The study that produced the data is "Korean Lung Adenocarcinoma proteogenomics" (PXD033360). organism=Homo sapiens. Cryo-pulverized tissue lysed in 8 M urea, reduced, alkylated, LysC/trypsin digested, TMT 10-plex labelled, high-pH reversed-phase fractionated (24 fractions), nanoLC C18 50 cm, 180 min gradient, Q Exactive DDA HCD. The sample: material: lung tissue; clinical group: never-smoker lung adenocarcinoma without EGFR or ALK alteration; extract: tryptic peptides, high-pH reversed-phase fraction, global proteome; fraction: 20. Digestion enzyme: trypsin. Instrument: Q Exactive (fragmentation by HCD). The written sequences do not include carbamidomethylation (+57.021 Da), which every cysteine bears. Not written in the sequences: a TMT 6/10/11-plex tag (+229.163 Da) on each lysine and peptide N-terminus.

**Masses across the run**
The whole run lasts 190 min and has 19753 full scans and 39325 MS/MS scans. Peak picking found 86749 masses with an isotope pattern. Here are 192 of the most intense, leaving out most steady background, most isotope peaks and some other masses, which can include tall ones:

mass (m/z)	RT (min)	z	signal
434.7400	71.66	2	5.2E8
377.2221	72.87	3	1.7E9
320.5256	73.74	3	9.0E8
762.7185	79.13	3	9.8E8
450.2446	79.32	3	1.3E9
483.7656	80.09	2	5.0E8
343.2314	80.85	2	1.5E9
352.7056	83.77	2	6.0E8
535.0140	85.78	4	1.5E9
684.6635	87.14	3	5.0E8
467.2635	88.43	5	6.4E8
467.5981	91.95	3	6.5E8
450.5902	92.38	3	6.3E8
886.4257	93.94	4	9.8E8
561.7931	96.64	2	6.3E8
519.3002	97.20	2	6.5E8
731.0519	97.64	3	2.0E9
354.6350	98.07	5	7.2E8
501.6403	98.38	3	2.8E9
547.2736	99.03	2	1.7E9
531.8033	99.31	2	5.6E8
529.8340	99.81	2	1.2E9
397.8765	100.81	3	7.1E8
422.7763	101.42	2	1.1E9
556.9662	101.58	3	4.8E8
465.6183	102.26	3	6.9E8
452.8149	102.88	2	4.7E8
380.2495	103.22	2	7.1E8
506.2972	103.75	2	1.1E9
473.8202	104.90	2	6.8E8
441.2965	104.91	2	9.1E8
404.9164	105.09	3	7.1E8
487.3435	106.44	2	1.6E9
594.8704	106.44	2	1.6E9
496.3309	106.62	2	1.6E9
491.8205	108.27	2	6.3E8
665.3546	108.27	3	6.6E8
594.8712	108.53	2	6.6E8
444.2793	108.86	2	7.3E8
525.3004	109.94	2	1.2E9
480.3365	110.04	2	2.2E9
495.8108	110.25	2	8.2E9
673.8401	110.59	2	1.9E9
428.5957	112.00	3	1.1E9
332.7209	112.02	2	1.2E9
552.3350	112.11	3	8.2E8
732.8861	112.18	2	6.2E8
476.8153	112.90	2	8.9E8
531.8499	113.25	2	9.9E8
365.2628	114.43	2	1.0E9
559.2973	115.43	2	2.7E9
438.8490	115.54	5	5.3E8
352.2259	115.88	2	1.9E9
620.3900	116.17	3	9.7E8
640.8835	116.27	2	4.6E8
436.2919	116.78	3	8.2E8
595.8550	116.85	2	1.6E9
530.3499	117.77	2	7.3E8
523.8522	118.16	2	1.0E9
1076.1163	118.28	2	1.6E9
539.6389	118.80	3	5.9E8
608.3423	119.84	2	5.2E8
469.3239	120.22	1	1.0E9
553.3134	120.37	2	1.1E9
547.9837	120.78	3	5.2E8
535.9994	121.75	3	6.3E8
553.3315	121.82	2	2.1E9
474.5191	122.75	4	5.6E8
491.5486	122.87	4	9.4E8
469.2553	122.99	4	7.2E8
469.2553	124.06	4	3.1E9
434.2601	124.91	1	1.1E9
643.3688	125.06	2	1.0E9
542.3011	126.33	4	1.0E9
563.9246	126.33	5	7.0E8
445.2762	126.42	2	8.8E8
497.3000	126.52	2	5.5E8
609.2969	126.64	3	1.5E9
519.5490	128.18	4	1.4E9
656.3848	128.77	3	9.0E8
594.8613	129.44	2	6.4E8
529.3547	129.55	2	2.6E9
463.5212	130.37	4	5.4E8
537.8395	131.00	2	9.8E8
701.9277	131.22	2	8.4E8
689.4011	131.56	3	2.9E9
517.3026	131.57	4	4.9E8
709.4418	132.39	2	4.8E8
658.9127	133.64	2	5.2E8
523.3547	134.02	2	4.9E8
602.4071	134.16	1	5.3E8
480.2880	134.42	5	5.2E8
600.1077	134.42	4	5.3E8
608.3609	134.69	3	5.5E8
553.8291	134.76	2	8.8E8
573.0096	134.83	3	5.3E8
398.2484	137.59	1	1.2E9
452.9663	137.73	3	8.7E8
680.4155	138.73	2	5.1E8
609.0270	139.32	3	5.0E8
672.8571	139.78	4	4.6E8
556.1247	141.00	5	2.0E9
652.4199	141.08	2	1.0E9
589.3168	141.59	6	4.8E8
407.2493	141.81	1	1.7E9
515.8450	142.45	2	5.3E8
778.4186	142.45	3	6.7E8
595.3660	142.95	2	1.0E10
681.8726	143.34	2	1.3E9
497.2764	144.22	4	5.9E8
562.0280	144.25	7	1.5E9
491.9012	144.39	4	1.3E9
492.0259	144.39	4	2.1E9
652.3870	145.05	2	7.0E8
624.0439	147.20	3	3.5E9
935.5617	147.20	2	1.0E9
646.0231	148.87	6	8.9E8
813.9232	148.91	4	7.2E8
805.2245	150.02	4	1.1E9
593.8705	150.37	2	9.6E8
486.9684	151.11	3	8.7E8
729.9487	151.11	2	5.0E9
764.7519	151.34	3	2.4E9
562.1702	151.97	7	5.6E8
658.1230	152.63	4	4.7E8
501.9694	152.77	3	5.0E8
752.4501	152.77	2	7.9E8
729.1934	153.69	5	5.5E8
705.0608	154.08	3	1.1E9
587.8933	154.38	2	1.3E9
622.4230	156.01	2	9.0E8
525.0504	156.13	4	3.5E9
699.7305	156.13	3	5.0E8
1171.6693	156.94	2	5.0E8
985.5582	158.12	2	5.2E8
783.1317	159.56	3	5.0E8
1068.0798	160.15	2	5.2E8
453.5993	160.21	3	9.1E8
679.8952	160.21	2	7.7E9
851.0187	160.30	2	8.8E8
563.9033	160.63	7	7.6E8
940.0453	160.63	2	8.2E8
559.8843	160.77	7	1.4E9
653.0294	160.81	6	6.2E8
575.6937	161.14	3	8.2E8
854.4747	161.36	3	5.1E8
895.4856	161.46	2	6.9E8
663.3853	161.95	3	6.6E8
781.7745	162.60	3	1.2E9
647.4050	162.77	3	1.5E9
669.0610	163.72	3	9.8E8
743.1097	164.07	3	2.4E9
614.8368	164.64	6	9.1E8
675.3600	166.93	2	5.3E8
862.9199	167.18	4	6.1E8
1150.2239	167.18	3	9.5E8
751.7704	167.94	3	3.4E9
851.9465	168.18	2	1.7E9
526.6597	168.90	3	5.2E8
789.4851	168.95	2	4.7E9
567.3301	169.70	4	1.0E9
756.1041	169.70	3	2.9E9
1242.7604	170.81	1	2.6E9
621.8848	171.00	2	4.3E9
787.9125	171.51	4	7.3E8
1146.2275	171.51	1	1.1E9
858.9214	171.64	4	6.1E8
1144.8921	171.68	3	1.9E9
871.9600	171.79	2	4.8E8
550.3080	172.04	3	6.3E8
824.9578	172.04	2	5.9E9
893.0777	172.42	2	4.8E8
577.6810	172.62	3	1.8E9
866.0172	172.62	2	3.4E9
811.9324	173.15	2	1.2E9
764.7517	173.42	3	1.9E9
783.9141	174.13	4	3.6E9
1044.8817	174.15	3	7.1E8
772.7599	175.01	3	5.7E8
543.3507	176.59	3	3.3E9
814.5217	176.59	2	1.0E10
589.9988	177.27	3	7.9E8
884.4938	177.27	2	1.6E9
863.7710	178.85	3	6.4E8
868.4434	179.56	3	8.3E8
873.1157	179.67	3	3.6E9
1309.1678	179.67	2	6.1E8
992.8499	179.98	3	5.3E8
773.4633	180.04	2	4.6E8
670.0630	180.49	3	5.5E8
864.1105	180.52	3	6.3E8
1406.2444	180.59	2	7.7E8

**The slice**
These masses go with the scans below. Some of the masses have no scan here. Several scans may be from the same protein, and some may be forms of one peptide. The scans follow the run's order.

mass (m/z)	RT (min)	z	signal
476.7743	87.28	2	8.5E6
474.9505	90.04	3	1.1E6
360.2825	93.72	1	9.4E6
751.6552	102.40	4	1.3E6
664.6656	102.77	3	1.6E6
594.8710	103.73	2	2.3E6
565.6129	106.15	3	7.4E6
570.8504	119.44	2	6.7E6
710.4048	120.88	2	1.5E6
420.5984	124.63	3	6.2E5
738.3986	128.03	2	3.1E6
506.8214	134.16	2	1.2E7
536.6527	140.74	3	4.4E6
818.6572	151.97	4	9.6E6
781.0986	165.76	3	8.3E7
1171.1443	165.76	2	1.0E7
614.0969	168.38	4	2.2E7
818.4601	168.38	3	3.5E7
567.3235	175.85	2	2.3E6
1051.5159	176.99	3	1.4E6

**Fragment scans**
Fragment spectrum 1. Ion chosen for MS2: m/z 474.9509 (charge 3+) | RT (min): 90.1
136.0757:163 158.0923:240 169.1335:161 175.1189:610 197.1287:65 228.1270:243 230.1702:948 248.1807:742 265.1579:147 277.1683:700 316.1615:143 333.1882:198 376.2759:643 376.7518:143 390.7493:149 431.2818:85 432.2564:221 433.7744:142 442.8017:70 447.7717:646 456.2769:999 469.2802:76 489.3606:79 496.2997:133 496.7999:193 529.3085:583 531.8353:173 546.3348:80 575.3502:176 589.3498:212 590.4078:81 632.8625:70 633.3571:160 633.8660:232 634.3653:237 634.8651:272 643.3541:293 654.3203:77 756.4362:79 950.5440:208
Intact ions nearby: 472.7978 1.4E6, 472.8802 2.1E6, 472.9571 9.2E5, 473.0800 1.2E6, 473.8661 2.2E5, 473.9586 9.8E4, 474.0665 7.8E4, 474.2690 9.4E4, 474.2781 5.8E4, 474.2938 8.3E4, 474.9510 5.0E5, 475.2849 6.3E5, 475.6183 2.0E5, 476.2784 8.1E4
Ion assignments: b2-NH3 456.2769, cleaved tag 230.1702, b3-NH3++ 277.1683, b6++ 447.7717, y1 175.1189, y5 529.3085, y6 643.3541, y1-NH3 158.0923, y4 432.2564, b9++ 589.3498, y9 950.5440, y3 333.1882, internal PV-CO 169.1335, b5++ 390.7493, y5++ 265.1579, y3-NH3 316.1615, b7++ 496.2997, y7 756.4362, precursor-NH3+++ 469.2802, internal PV 197.1287
Leading candidate: SRPPLNPVSAR - 0.99

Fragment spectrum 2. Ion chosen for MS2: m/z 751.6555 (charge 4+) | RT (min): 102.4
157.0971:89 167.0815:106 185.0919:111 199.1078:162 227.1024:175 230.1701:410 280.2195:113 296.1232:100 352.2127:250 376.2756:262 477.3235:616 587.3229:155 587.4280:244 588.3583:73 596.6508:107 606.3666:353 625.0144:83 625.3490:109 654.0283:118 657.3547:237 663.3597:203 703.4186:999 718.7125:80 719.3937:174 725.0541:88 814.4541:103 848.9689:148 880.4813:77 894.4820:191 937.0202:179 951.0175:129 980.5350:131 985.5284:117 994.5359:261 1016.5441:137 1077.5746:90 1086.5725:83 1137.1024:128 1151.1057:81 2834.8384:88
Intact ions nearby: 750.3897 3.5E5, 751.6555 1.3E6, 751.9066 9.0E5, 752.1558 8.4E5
Ion assignments: y4 703.4186, y2 477.3235, cleaved tag 230.1701, y3 606.3666, y1 376.2756, b13++ 994.5359, y4++ 352.2127, b1 587.4280, b13+++ 663.3597, b11++ 894.4820, internal EP 227.1024, internal EP-CO 199.1078, y7 1016.5441, b12++ 951.0175, b13-H2O++ 985.5284, internal SP 185.0919, b11+++ 596.6508, internal SP-H2O 167.0815, b10++ 814.4541, b15-H2O++ 1077.5746, internal SP-CO 157.0971, b15++ 1086.5725, b16++ 1151.1057, y3-H2O 588.3583
Leading candidate: KPLSQQERDSCISPSEPETK - 0.99

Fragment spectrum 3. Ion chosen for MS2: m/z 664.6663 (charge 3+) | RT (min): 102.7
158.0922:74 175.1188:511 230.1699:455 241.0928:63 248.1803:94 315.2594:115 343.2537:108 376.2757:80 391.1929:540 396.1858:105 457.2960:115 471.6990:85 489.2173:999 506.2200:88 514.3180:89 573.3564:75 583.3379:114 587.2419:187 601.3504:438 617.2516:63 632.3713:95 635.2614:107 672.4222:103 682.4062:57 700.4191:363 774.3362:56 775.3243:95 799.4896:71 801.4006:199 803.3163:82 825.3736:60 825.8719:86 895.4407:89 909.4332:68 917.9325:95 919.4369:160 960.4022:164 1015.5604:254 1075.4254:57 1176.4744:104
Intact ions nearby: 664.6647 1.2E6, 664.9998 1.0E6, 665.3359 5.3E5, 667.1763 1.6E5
Ion assignments: y8++ 489.2173, y3 391.1929, y1 175.1188, cleaved tag 230.1699, b4 601.3504, b5 700.4191, b8 1015.5604, b13++ 801.4006, y8-NH3 960.4022, a1 315.2594, b2 457.2960, b4-H2O 583.3379, b1 343.2537, y5 635.2614, y6++ 396.1858, y10-NH3 1176.4744, a5 672.4222, b3 514.3180, y4 506.2200, y15++ iso1 825.8719, a4 573.3564, y1-NH3 158.0922, b6 799.4896, b15++ 909.4332, y5-H2O 617.2516, y15++ 825.3736, b5-H2O 682.4062, y9-NH3 1075.4254, y6-NH3 774.3362
Leading candidate: LNGSVVTDGEREDSER - 0.99

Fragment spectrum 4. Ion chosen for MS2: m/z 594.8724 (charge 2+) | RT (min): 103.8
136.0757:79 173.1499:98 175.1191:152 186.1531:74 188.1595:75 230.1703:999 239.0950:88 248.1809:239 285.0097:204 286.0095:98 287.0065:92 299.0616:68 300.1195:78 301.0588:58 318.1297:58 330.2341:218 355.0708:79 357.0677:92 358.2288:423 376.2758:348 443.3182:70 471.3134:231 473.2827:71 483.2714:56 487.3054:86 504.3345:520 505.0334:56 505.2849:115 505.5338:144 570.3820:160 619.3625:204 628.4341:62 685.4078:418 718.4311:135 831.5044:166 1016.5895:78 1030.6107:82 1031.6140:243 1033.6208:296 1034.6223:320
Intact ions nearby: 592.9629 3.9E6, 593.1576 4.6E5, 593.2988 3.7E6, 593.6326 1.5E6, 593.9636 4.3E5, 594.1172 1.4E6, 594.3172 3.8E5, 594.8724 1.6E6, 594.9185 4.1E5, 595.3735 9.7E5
Ion assignments: cleaved tag 230.1703, y3 504.3345, b1 358.2288, b4 685.4078, y1 376.2758, b2 471.3134, a1 330.2341, y4 619.3625, b3 570.3820, y5 718.4311, y3-NH3 487.3054, a2 443.3182
Leading candidate: QLVDAGK - 0.98

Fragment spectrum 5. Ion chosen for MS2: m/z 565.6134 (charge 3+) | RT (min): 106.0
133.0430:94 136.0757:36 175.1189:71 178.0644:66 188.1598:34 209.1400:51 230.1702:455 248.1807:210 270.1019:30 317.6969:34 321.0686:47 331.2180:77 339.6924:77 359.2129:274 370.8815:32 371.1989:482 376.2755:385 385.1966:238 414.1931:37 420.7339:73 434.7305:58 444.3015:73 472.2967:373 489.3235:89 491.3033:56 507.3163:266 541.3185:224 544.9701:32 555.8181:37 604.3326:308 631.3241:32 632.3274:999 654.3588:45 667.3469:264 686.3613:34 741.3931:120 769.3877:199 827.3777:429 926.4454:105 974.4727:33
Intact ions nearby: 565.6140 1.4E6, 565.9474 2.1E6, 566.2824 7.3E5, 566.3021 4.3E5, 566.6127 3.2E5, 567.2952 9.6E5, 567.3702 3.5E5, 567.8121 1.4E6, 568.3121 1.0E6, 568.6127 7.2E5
Ion assignments: b3 632.3274, cleaved tag 230.1702, y4 827.3777, y1 376.2755, b2 472.2967, a3 604.3326, b1 359.2129, y2 507.3163, y3 667.3469, b4++ 385.1966, b4 769.3877, a4 741.3931, y5 926.4454, C(cam) immonium 133.0430, a1 331.2180, a2 444.3015, b5++ 434.7305, internal CC 321.0686, y4++ 414.1931
Leading candidate: ELCHVCCMK - 0.99

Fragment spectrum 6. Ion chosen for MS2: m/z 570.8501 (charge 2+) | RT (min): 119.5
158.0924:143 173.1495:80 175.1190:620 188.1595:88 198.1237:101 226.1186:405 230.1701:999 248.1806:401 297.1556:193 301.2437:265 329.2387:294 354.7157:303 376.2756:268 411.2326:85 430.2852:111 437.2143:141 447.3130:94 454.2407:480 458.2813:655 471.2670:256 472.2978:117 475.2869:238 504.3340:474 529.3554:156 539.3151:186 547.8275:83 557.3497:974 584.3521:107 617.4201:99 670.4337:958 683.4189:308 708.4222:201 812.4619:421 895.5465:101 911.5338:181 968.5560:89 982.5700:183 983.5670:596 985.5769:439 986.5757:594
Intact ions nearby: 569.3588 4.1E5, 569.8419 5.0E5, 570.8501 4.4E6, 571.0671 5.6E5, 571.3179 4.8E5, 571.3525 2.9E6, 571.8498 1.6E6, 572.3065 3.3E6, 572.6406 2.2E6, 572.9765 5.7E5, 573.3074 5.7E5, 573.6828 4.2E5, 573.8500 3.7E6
Ion assignments: cleaved tag 230.1701, b3 557.3497, b4 670.4337, b2 458.2813, y1 175.1190, y4-NH3 454.2407, y7 812.4619, internal PQ 226.1186, y6 683.4189, b1 329.2387, a1 301.2437, y4 471.2670, internal PQA 297.1556, a3 529.3554, y1-NH3 158.0924, a2 430.2852, y5 584.3521, internal PQ-CO 198.1237, b6 895.5465
Leading candidate: VEVLPQAR - 0.99

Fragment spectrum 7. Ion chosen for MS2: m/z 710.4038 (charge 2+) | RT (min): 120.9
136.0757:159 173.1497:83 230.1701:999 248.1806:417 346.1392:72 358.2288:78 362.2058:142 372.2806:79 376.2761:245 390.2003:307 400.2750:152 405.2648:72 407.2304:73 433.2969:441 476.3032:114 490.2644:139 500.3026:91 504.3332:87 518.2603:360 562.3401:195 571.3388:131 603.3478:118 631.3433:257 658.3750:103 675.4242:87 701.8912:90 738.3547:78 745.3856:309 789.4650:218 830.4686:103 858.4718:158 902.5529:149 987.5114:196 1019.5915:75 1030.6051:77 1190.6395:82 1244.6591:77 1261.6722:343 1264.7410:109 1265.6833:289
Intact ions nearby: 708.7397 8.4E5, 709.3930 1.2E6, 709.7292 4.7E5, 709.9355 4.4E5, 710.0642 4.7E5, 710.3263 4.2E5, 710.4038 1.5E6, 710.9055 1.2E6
Ion assignments: cleaved tag 230.1701, y2 433.2969, b2 518.2603, b4 745.3856, b1 390.2003, b3 631.3433, y1 376.2761, y5 789.4650, b6 987.5114, y3 562.3401, b5 858.4718, y6 902.5529, a1 362.2058, a2 490.2644, a3 603.3478, precursor-NH3++ 701.8912, y4 675.4242, y7 1030.6051
Leading candidate: CQINLEGK - 0.99

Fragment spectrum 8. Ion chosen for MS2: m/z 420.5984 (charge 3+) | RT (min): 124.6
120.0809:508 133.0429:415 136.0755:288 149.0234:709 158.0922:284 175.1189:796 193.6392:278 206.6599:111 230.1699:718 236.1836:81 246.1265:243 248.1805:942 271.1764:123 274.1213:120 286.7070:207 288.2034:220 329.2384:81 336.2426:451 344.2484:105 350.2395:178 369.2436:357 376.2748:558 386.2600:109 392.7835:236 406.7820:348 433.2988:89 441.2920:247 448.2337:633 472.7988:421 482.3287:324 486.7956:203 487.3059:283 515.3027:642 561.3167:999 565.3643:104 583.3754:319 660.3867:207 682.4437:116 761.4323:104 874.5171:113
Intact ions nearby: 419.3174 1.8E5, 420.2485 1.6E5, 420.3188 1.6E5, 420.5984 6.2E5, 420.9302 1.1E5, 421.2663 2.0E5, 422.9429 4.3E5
Ion assignments: y4 561.3167, y1 175.1189, cleaved tag 230.1699, y3 448.2337, C(cam) immonium 133.0429, b5++ 406.7820, b2-NH3 482.3287, b3-NH3 583.3754, y1-NH3 158.0922, b1++ 193.6392, y2 288.2034, y5 660.3867, b6++ 486.7956, b4++ 350.2395, y2-NH3 271.1764, b4-NH3 682.4437, y7 874.5171, y6 761.4323
Leading candidate: RLTVLCLR - 0.99

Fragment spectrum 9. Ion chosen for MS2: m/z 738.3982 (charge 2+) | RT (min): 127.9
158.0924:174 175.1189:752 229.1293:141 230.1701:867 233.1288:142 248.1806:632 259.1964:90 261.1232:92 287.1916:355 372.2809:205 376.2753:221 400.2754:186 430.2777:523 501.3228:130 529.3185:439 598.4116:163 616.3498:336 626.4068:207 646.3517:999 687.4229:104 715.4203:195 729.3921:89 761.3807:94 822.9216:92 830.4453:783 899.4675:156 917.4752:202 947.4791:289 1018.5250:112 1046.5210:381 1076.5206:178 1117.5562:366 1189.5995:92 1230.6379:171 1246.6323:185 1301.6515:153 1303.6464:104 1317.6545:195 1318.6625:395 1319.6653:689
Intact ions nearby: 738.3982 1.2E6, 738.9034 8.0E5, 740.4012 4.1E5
Ion assignments: y6 646.3517, cleaved tag 230.1701, b6 830.4453, y1 175.1189, y4 430.2777, b3 529.3185, b8 1046.5210, b9 1117.5562, b1 287.1916, b4 616.3498, y9 947.4791, a2 372.2809, b7 917.4752, b5 715.4203, b2 400.2754, y10 1076.5206, y1-NH3 158.0924, b10 1230.6379, b7-H2O 899.4675, y2-NH3 229.1293, a3 501.3228, a8 1018.5250, a5 687.4229, y7 761.3807, y11 1189.5995, a1 259.1964, precursor-H2O++ 729.3921
Leading candidate: GLESVDSEALAR - 0.99

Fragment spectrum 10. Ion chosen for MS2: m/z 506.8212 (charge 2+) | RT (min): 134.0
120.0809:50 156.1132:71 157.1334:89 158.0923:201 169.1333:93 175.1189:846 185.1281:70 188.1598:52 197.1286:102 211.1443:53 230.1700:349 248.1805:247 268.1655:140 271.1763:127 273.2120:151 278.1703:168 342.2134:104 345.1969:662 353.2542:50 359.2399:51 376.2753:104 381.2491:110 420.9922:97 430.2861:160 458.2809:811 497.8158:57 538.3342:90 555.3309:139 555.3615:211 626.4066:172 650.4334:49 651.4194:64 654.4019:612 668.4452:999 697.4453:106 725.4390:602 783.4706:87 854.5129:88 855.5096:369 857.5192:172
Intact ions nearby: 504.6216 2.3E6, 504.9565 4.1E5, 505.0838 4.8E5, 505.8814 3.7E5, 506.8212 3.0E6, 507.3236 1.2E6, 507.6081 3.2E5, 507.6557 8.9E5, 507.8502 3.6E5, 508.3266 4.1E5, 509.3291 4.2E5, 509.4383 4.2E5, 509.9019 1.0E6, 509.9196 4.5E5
Ion assignments: y6 668.4452, y1 175.1189, b2 458.2809, b1 345.1969, b4 654.4019, b5 725.4390, cleaved tag 230.1700, y5 555.3615, y1-NH3 158.0923, a4 626.4066, a2 430.2861, internal PVA 268.1655, b3 555.3309, y2-NH3 271.1763, internal LPVA 381.2491, a5 697.4453, y3-NH3 342.2134, internal PV 197.1286, internal PV-CO 169.1333, y5-NH3 538.3342, internal AL-CO 157.1334, internal AL 185.1281, y6-NH3 651.4194, precursor-H2O++ 497.8158, internal LP 211.1443, y3 359.2399
Leading candidate: DLPVALR - 0.99

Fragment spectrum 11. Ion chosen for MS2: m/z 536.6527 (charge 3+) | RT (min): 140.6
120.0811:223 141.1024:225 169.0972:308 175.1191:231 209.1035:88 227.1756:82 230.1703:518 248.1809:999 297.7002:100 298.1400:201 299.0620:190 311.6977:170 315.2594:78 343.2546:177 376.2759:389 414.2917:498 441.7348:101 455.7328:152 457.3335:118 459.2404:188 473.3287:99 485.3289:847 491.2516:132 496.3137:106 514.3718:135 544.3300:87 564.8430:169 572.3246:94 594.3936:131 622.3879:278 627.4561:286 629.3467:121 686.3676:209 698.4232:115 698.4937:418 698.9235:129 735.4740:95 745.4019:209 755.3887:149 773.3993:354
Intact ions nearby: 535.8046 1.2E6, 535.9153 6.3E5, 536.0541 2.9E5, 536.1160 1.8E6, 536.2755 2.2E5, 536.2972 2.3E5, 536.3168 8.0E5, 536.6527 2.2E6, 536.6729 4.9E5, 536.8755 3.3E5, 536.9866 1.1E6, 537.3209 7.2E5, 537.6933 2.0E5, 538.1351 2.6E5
Ion assignments: cleaved tag 230.1703, y6 698.4937, b7 773.3993, y5 627.4561, y1 175.1191, a7 745.4019, b6 686.3676, b3 459.2404, b8++ 455.7328, b7-H2O 755.3887, y4 514.3718, b9++ 491.2516, b5 629.3467, b4 572.3246, a4 544.3300
Leading candidate: S[Formyl]GGLGGSHALLLLR - 0.85

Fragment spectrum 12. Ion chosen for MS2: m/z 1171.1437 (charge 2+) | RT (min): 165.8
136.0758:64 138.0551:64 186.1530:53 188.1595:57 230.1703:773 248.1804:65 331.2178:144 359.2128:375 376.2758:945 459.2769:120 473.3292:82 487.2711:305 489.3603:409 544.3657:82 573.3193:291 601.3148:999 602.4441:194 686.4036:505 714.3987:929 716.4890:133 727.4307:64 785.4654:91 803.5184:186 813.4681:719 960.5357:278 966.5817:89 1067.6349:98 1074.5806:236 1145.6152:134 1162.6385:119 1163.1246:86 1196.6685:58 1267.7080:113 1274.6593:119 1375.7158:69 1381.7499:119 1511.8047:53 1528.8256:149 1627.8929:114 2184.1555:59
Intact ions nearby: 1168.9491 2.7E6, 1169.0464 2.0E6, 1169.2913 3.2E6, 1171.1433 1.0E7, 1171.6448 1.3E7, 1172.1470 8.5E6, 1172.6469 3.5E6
Ion assignments: b3 601.3148, y1 376.2758, b4 714.3987, cleaved tag 230.1703, b5 813.4681, a4 686.4036, y2 489.3603, b1 359.2128, b2 487.2711, a3 573.3193, b6 960.5357, b7 1074.5806, y3 602.4441, y5 803.5184, y11 1528.8256, a1 331.2178, b8 1145.6152, y4 716.4890, a2 459.2769, precursor-NH3++ 1162.6385, y10 1381.7499, b9 1274.6593, y12 1627.8929, y9 1267.7080, y7 1067.6349, y6 966.5817, b10 1375.7158, Y immonium 136.0758, y8 1196.6685, y11-NH3 1511.8047
Leading candidate: EQNIVFNAETYSNLIK - 0.99

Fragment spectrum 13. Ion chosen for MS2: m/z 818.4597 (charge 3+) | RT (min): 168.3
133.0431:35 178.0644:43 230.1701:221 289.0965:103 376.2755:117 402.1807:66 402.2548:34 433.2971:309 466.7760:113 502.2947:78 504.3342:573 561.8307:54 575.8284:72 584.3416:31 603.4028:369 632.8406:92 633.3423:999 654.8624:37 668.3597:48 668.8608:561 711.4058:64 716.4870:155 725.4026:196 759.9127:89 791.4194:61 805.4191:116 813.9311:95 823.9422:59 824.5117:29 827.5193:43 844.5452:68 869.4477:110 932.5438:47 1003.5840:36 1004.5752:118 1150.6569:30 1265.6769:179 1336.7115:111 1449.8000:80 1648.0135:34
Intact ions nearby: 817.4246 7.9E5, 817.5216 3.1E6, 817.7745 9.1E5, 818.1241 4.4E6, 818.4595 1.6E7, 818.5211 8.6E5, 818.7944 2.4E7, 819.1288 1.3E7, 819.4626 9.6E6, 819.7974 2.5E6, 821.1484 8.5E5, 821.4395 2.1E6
Ion assignments: b7++ 633.3423, y3 504.3342, b8++ 668.8608, y4 603.4028, y2 433.2971, cleaved tag 230.1701, b9++ 725.4026, b7 1265.6769, y5 716.4870, y7 1004.5752, y1 376.2755, b10++ 805.4191, b4++ 466.7760, b8 1336.7115, b11++ 869.4477, internal CQ 289.0965, b9 1449.8000, b5++ 502.2947, b6++ 575.8284, y6 844.5452, internal ICQ 402.1807, b4 932.5438, y6-NH3 827.5193, b5 1003.5840, C(cam) immonium 133.0431, b3++ 402.2548, b6 1150.6569
Leading candidate: SKEEAFDAICQLVAGK - 0.99

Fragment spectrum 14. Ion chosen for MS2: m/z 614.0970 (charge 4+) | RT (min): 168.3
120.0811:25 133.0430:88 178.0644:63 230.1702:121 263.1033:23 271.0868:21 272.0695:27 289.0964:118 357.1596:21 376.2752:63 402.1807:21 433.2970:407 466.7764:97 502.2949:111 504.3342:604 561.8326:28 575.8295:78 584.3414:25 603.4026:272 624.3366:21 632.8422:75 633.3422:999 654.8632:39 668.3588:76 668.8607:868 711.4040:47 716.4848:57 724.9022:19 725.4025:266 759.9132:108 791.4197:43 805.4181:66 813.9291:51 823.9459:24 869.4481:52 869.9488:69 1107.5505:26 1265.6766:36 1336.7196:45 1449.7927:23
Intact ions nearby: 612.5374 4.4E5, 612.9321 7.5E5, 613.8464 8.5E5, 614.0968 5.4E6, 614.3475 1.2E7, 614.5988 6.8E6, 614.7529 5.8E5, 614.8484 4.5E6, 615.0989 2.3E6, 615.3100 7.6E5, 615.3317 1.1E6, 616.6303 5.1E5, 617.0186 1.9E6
The same neutral mass as scan 13, in a different charge state and at about the same time. Recurring here: scan 13's b9++, b10++, b11++, y1, y2, y3, y4 and y5.
Ion assignments: b7++ 633.3422, b8++ 668.8607, y3 504.3342, y2 433.2970, y4 603.4026, b9++ 725.4025, cleaved tag 230.1702, internal CQ 289.0964, b5++ 502.2949, b4++ 466.7764, C(cam) immonium 133.0430, b6++ 575.8295, b11++ iso1 869.9488, b10++ 805.4181, y1 376.2752, y5 716.4848, b11++ 869.4481, b8 1336.7196, b7 1265.6766, F immonium 120.0811, b9 1449.7927, internal FD 263.1033, b7-H2O++ 624.3366, internal ICQ 402.1807
Leading candidate: SKEEAFDAICQLVAGK - 0.99

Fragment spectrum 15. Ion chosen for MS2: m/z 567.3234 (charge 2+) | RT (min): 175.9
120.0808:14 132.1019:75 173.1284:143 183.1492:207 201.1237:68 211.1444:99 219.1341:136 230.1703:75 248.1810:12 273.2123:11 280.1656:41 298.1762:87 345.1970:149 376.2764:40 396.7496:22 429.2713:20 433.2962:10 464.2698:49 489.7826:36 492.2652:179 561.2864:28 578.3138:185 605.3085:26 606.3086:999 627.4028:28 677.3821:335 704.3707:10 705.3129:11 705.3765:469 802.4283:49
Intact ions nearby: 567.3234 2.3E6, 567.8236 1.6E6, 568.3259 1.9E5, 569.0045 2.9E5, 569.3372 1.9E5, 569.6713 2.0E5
Ion assignments: b3 606.3086, b4 705.3765, a4 677.3821, internal PL-CO 183.1492, a3 578.3138, b2 492.2652, b1 345.1970, y2 219.1341, internal PL 211.1444, internal PLS 298.1762, y1 132.1019, cleaved tag 230.1703, y2-H2O 201.1237, b5 802.4283, a2 464.2698, internal PLS-H2O 280.1656, y4 429.2713, F immonium 120.0808
Leading candidate: DFNVPLSI - 0.99

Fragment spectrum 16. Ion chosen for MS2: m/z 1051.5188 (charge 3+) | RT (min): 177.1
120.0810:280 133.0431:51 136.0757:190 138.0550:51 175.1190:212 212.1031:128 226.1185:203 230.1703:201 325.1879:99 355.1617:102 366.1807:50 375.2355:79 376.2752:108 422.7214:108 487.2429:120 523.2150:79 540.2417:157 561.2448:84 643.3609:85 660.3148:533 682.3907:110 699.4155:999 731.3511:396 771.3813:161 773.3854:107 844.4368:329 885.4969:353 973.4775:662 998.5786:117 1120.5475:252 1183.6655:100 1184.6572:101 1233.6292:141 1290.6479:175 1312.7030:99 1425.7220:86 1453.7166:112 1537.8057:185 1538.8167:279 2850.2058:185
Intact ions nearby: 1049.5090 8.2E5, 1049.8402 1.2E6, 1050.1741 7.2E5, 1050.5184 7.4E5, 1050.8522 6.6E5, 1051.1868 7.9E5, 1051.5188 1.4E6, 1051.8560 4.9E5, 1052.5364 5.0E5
Ion assignments: y6 699.4155, b9 973.4775, b6 660.3148, b7 731.3511, y7 885.4969, b8 844.4368, F immonium 120.0810, y13 iso1 1538.8167, b10 1120.5475, y1 175.1190, internal PQ 226.1185, cleaved tag 230.1703, Y immonium 136.0757, y13 1537.8057, b12 1290.6479, internal PQENA 540.2417, b11 1233.6292, internal PN 212.1031, y8 998.5786, b13 1453.7166, y6-NH3 682.3907, internal PQE 355.1617, y10 1183.6655, y11 1312.7030, internal PNL 325.1879, a13 1425.7220, y3 375.2355, C(cam) immonium 133.0431
Leading candidate: GSGGGDALEFLGYCPQENALWPNLTVR at M+2 - 0.75; or GSGGGDALEFLGYCPQ[Deamidated]ENALWPNLTVR at M+1 - 0.25
Either deamidation, or the instrument picked a heavier isotope.

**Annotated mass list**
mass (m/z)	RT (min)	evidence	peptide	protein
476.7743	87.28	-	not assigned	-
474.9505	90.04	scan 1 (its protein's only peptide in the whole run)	SRPPLNPVSAR	SPIRE1 (rests on one peptide)
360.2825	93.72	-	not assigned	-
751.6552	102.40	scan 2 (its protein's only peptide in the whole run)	KPLSQQERDSCISPSEPETK	DTX3L (rests on one peptide)
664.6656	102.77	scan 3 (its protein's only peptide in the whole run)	LNGSVVTDGEREDSER	TBCEL (rests on one peptide)
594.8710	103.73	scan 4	QLVDAGK	LRPPRC
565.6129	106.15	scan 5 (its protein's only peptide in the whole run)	ELCHVCCMK	ADAM10 (rests on one peptide)
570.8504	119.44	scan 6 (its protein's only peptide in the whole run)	VEVLPQAR	CDC42EP1 (rests on one peptide)
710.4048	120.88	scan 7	CQINLEGK	PDLIM7
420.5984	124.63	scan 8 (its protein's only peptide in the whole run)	RLTVLCLR	AFF4 (rests on one peptide)
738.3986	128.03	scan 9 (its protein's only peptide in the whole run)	GLESVDSEALAR	FMNL3 (rests on one peptide)
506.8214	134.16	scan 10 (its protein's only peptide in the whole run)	DLPVALR	ACE (rests on one peptide)
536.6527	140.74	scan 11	S[Formyl]GGLGGSHALLLLR	LRPPRC
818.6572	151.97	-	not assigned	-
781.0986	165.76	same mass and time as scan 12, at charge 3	EQNIVFNAETYSNLIK	LRPPRC
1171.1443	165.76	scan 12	EQNIVFNAETYSNLIK	LRPPRC
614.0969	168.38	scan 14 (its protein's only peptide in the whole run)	SKEEAFDAICQLVAGK	TPPP3 (rests on one peptide)
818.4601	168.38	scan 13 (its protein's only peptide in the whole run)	SKEEAFDAICQLVAGK	TPPP3 (rests on one peptide)
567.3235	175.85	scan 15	DFNVPLSI	PDLIM7
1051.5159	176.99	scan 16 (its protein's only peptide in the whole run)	GSGGGDALEFLGYCPQENALWPNLTVR at M+2 (uncertain)	ABCA8 (rests on one peptide)

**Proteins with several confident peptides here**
- Scans 4, 11 and 12: 3 peptides of Leucine-rich PPR motif-containing protein, mitochondrial (LRPPRC, P42704). These scans cover residues 115-128, 1060-1075 and 1260-1266 of its 1394 residues.
- Scans 7 and 15: 2 peptides of PDZ and LIM domain protein 7 (PDLIM7, Q9NR12). These scans cover residues 23-30 and 431-438 of its 457 residues.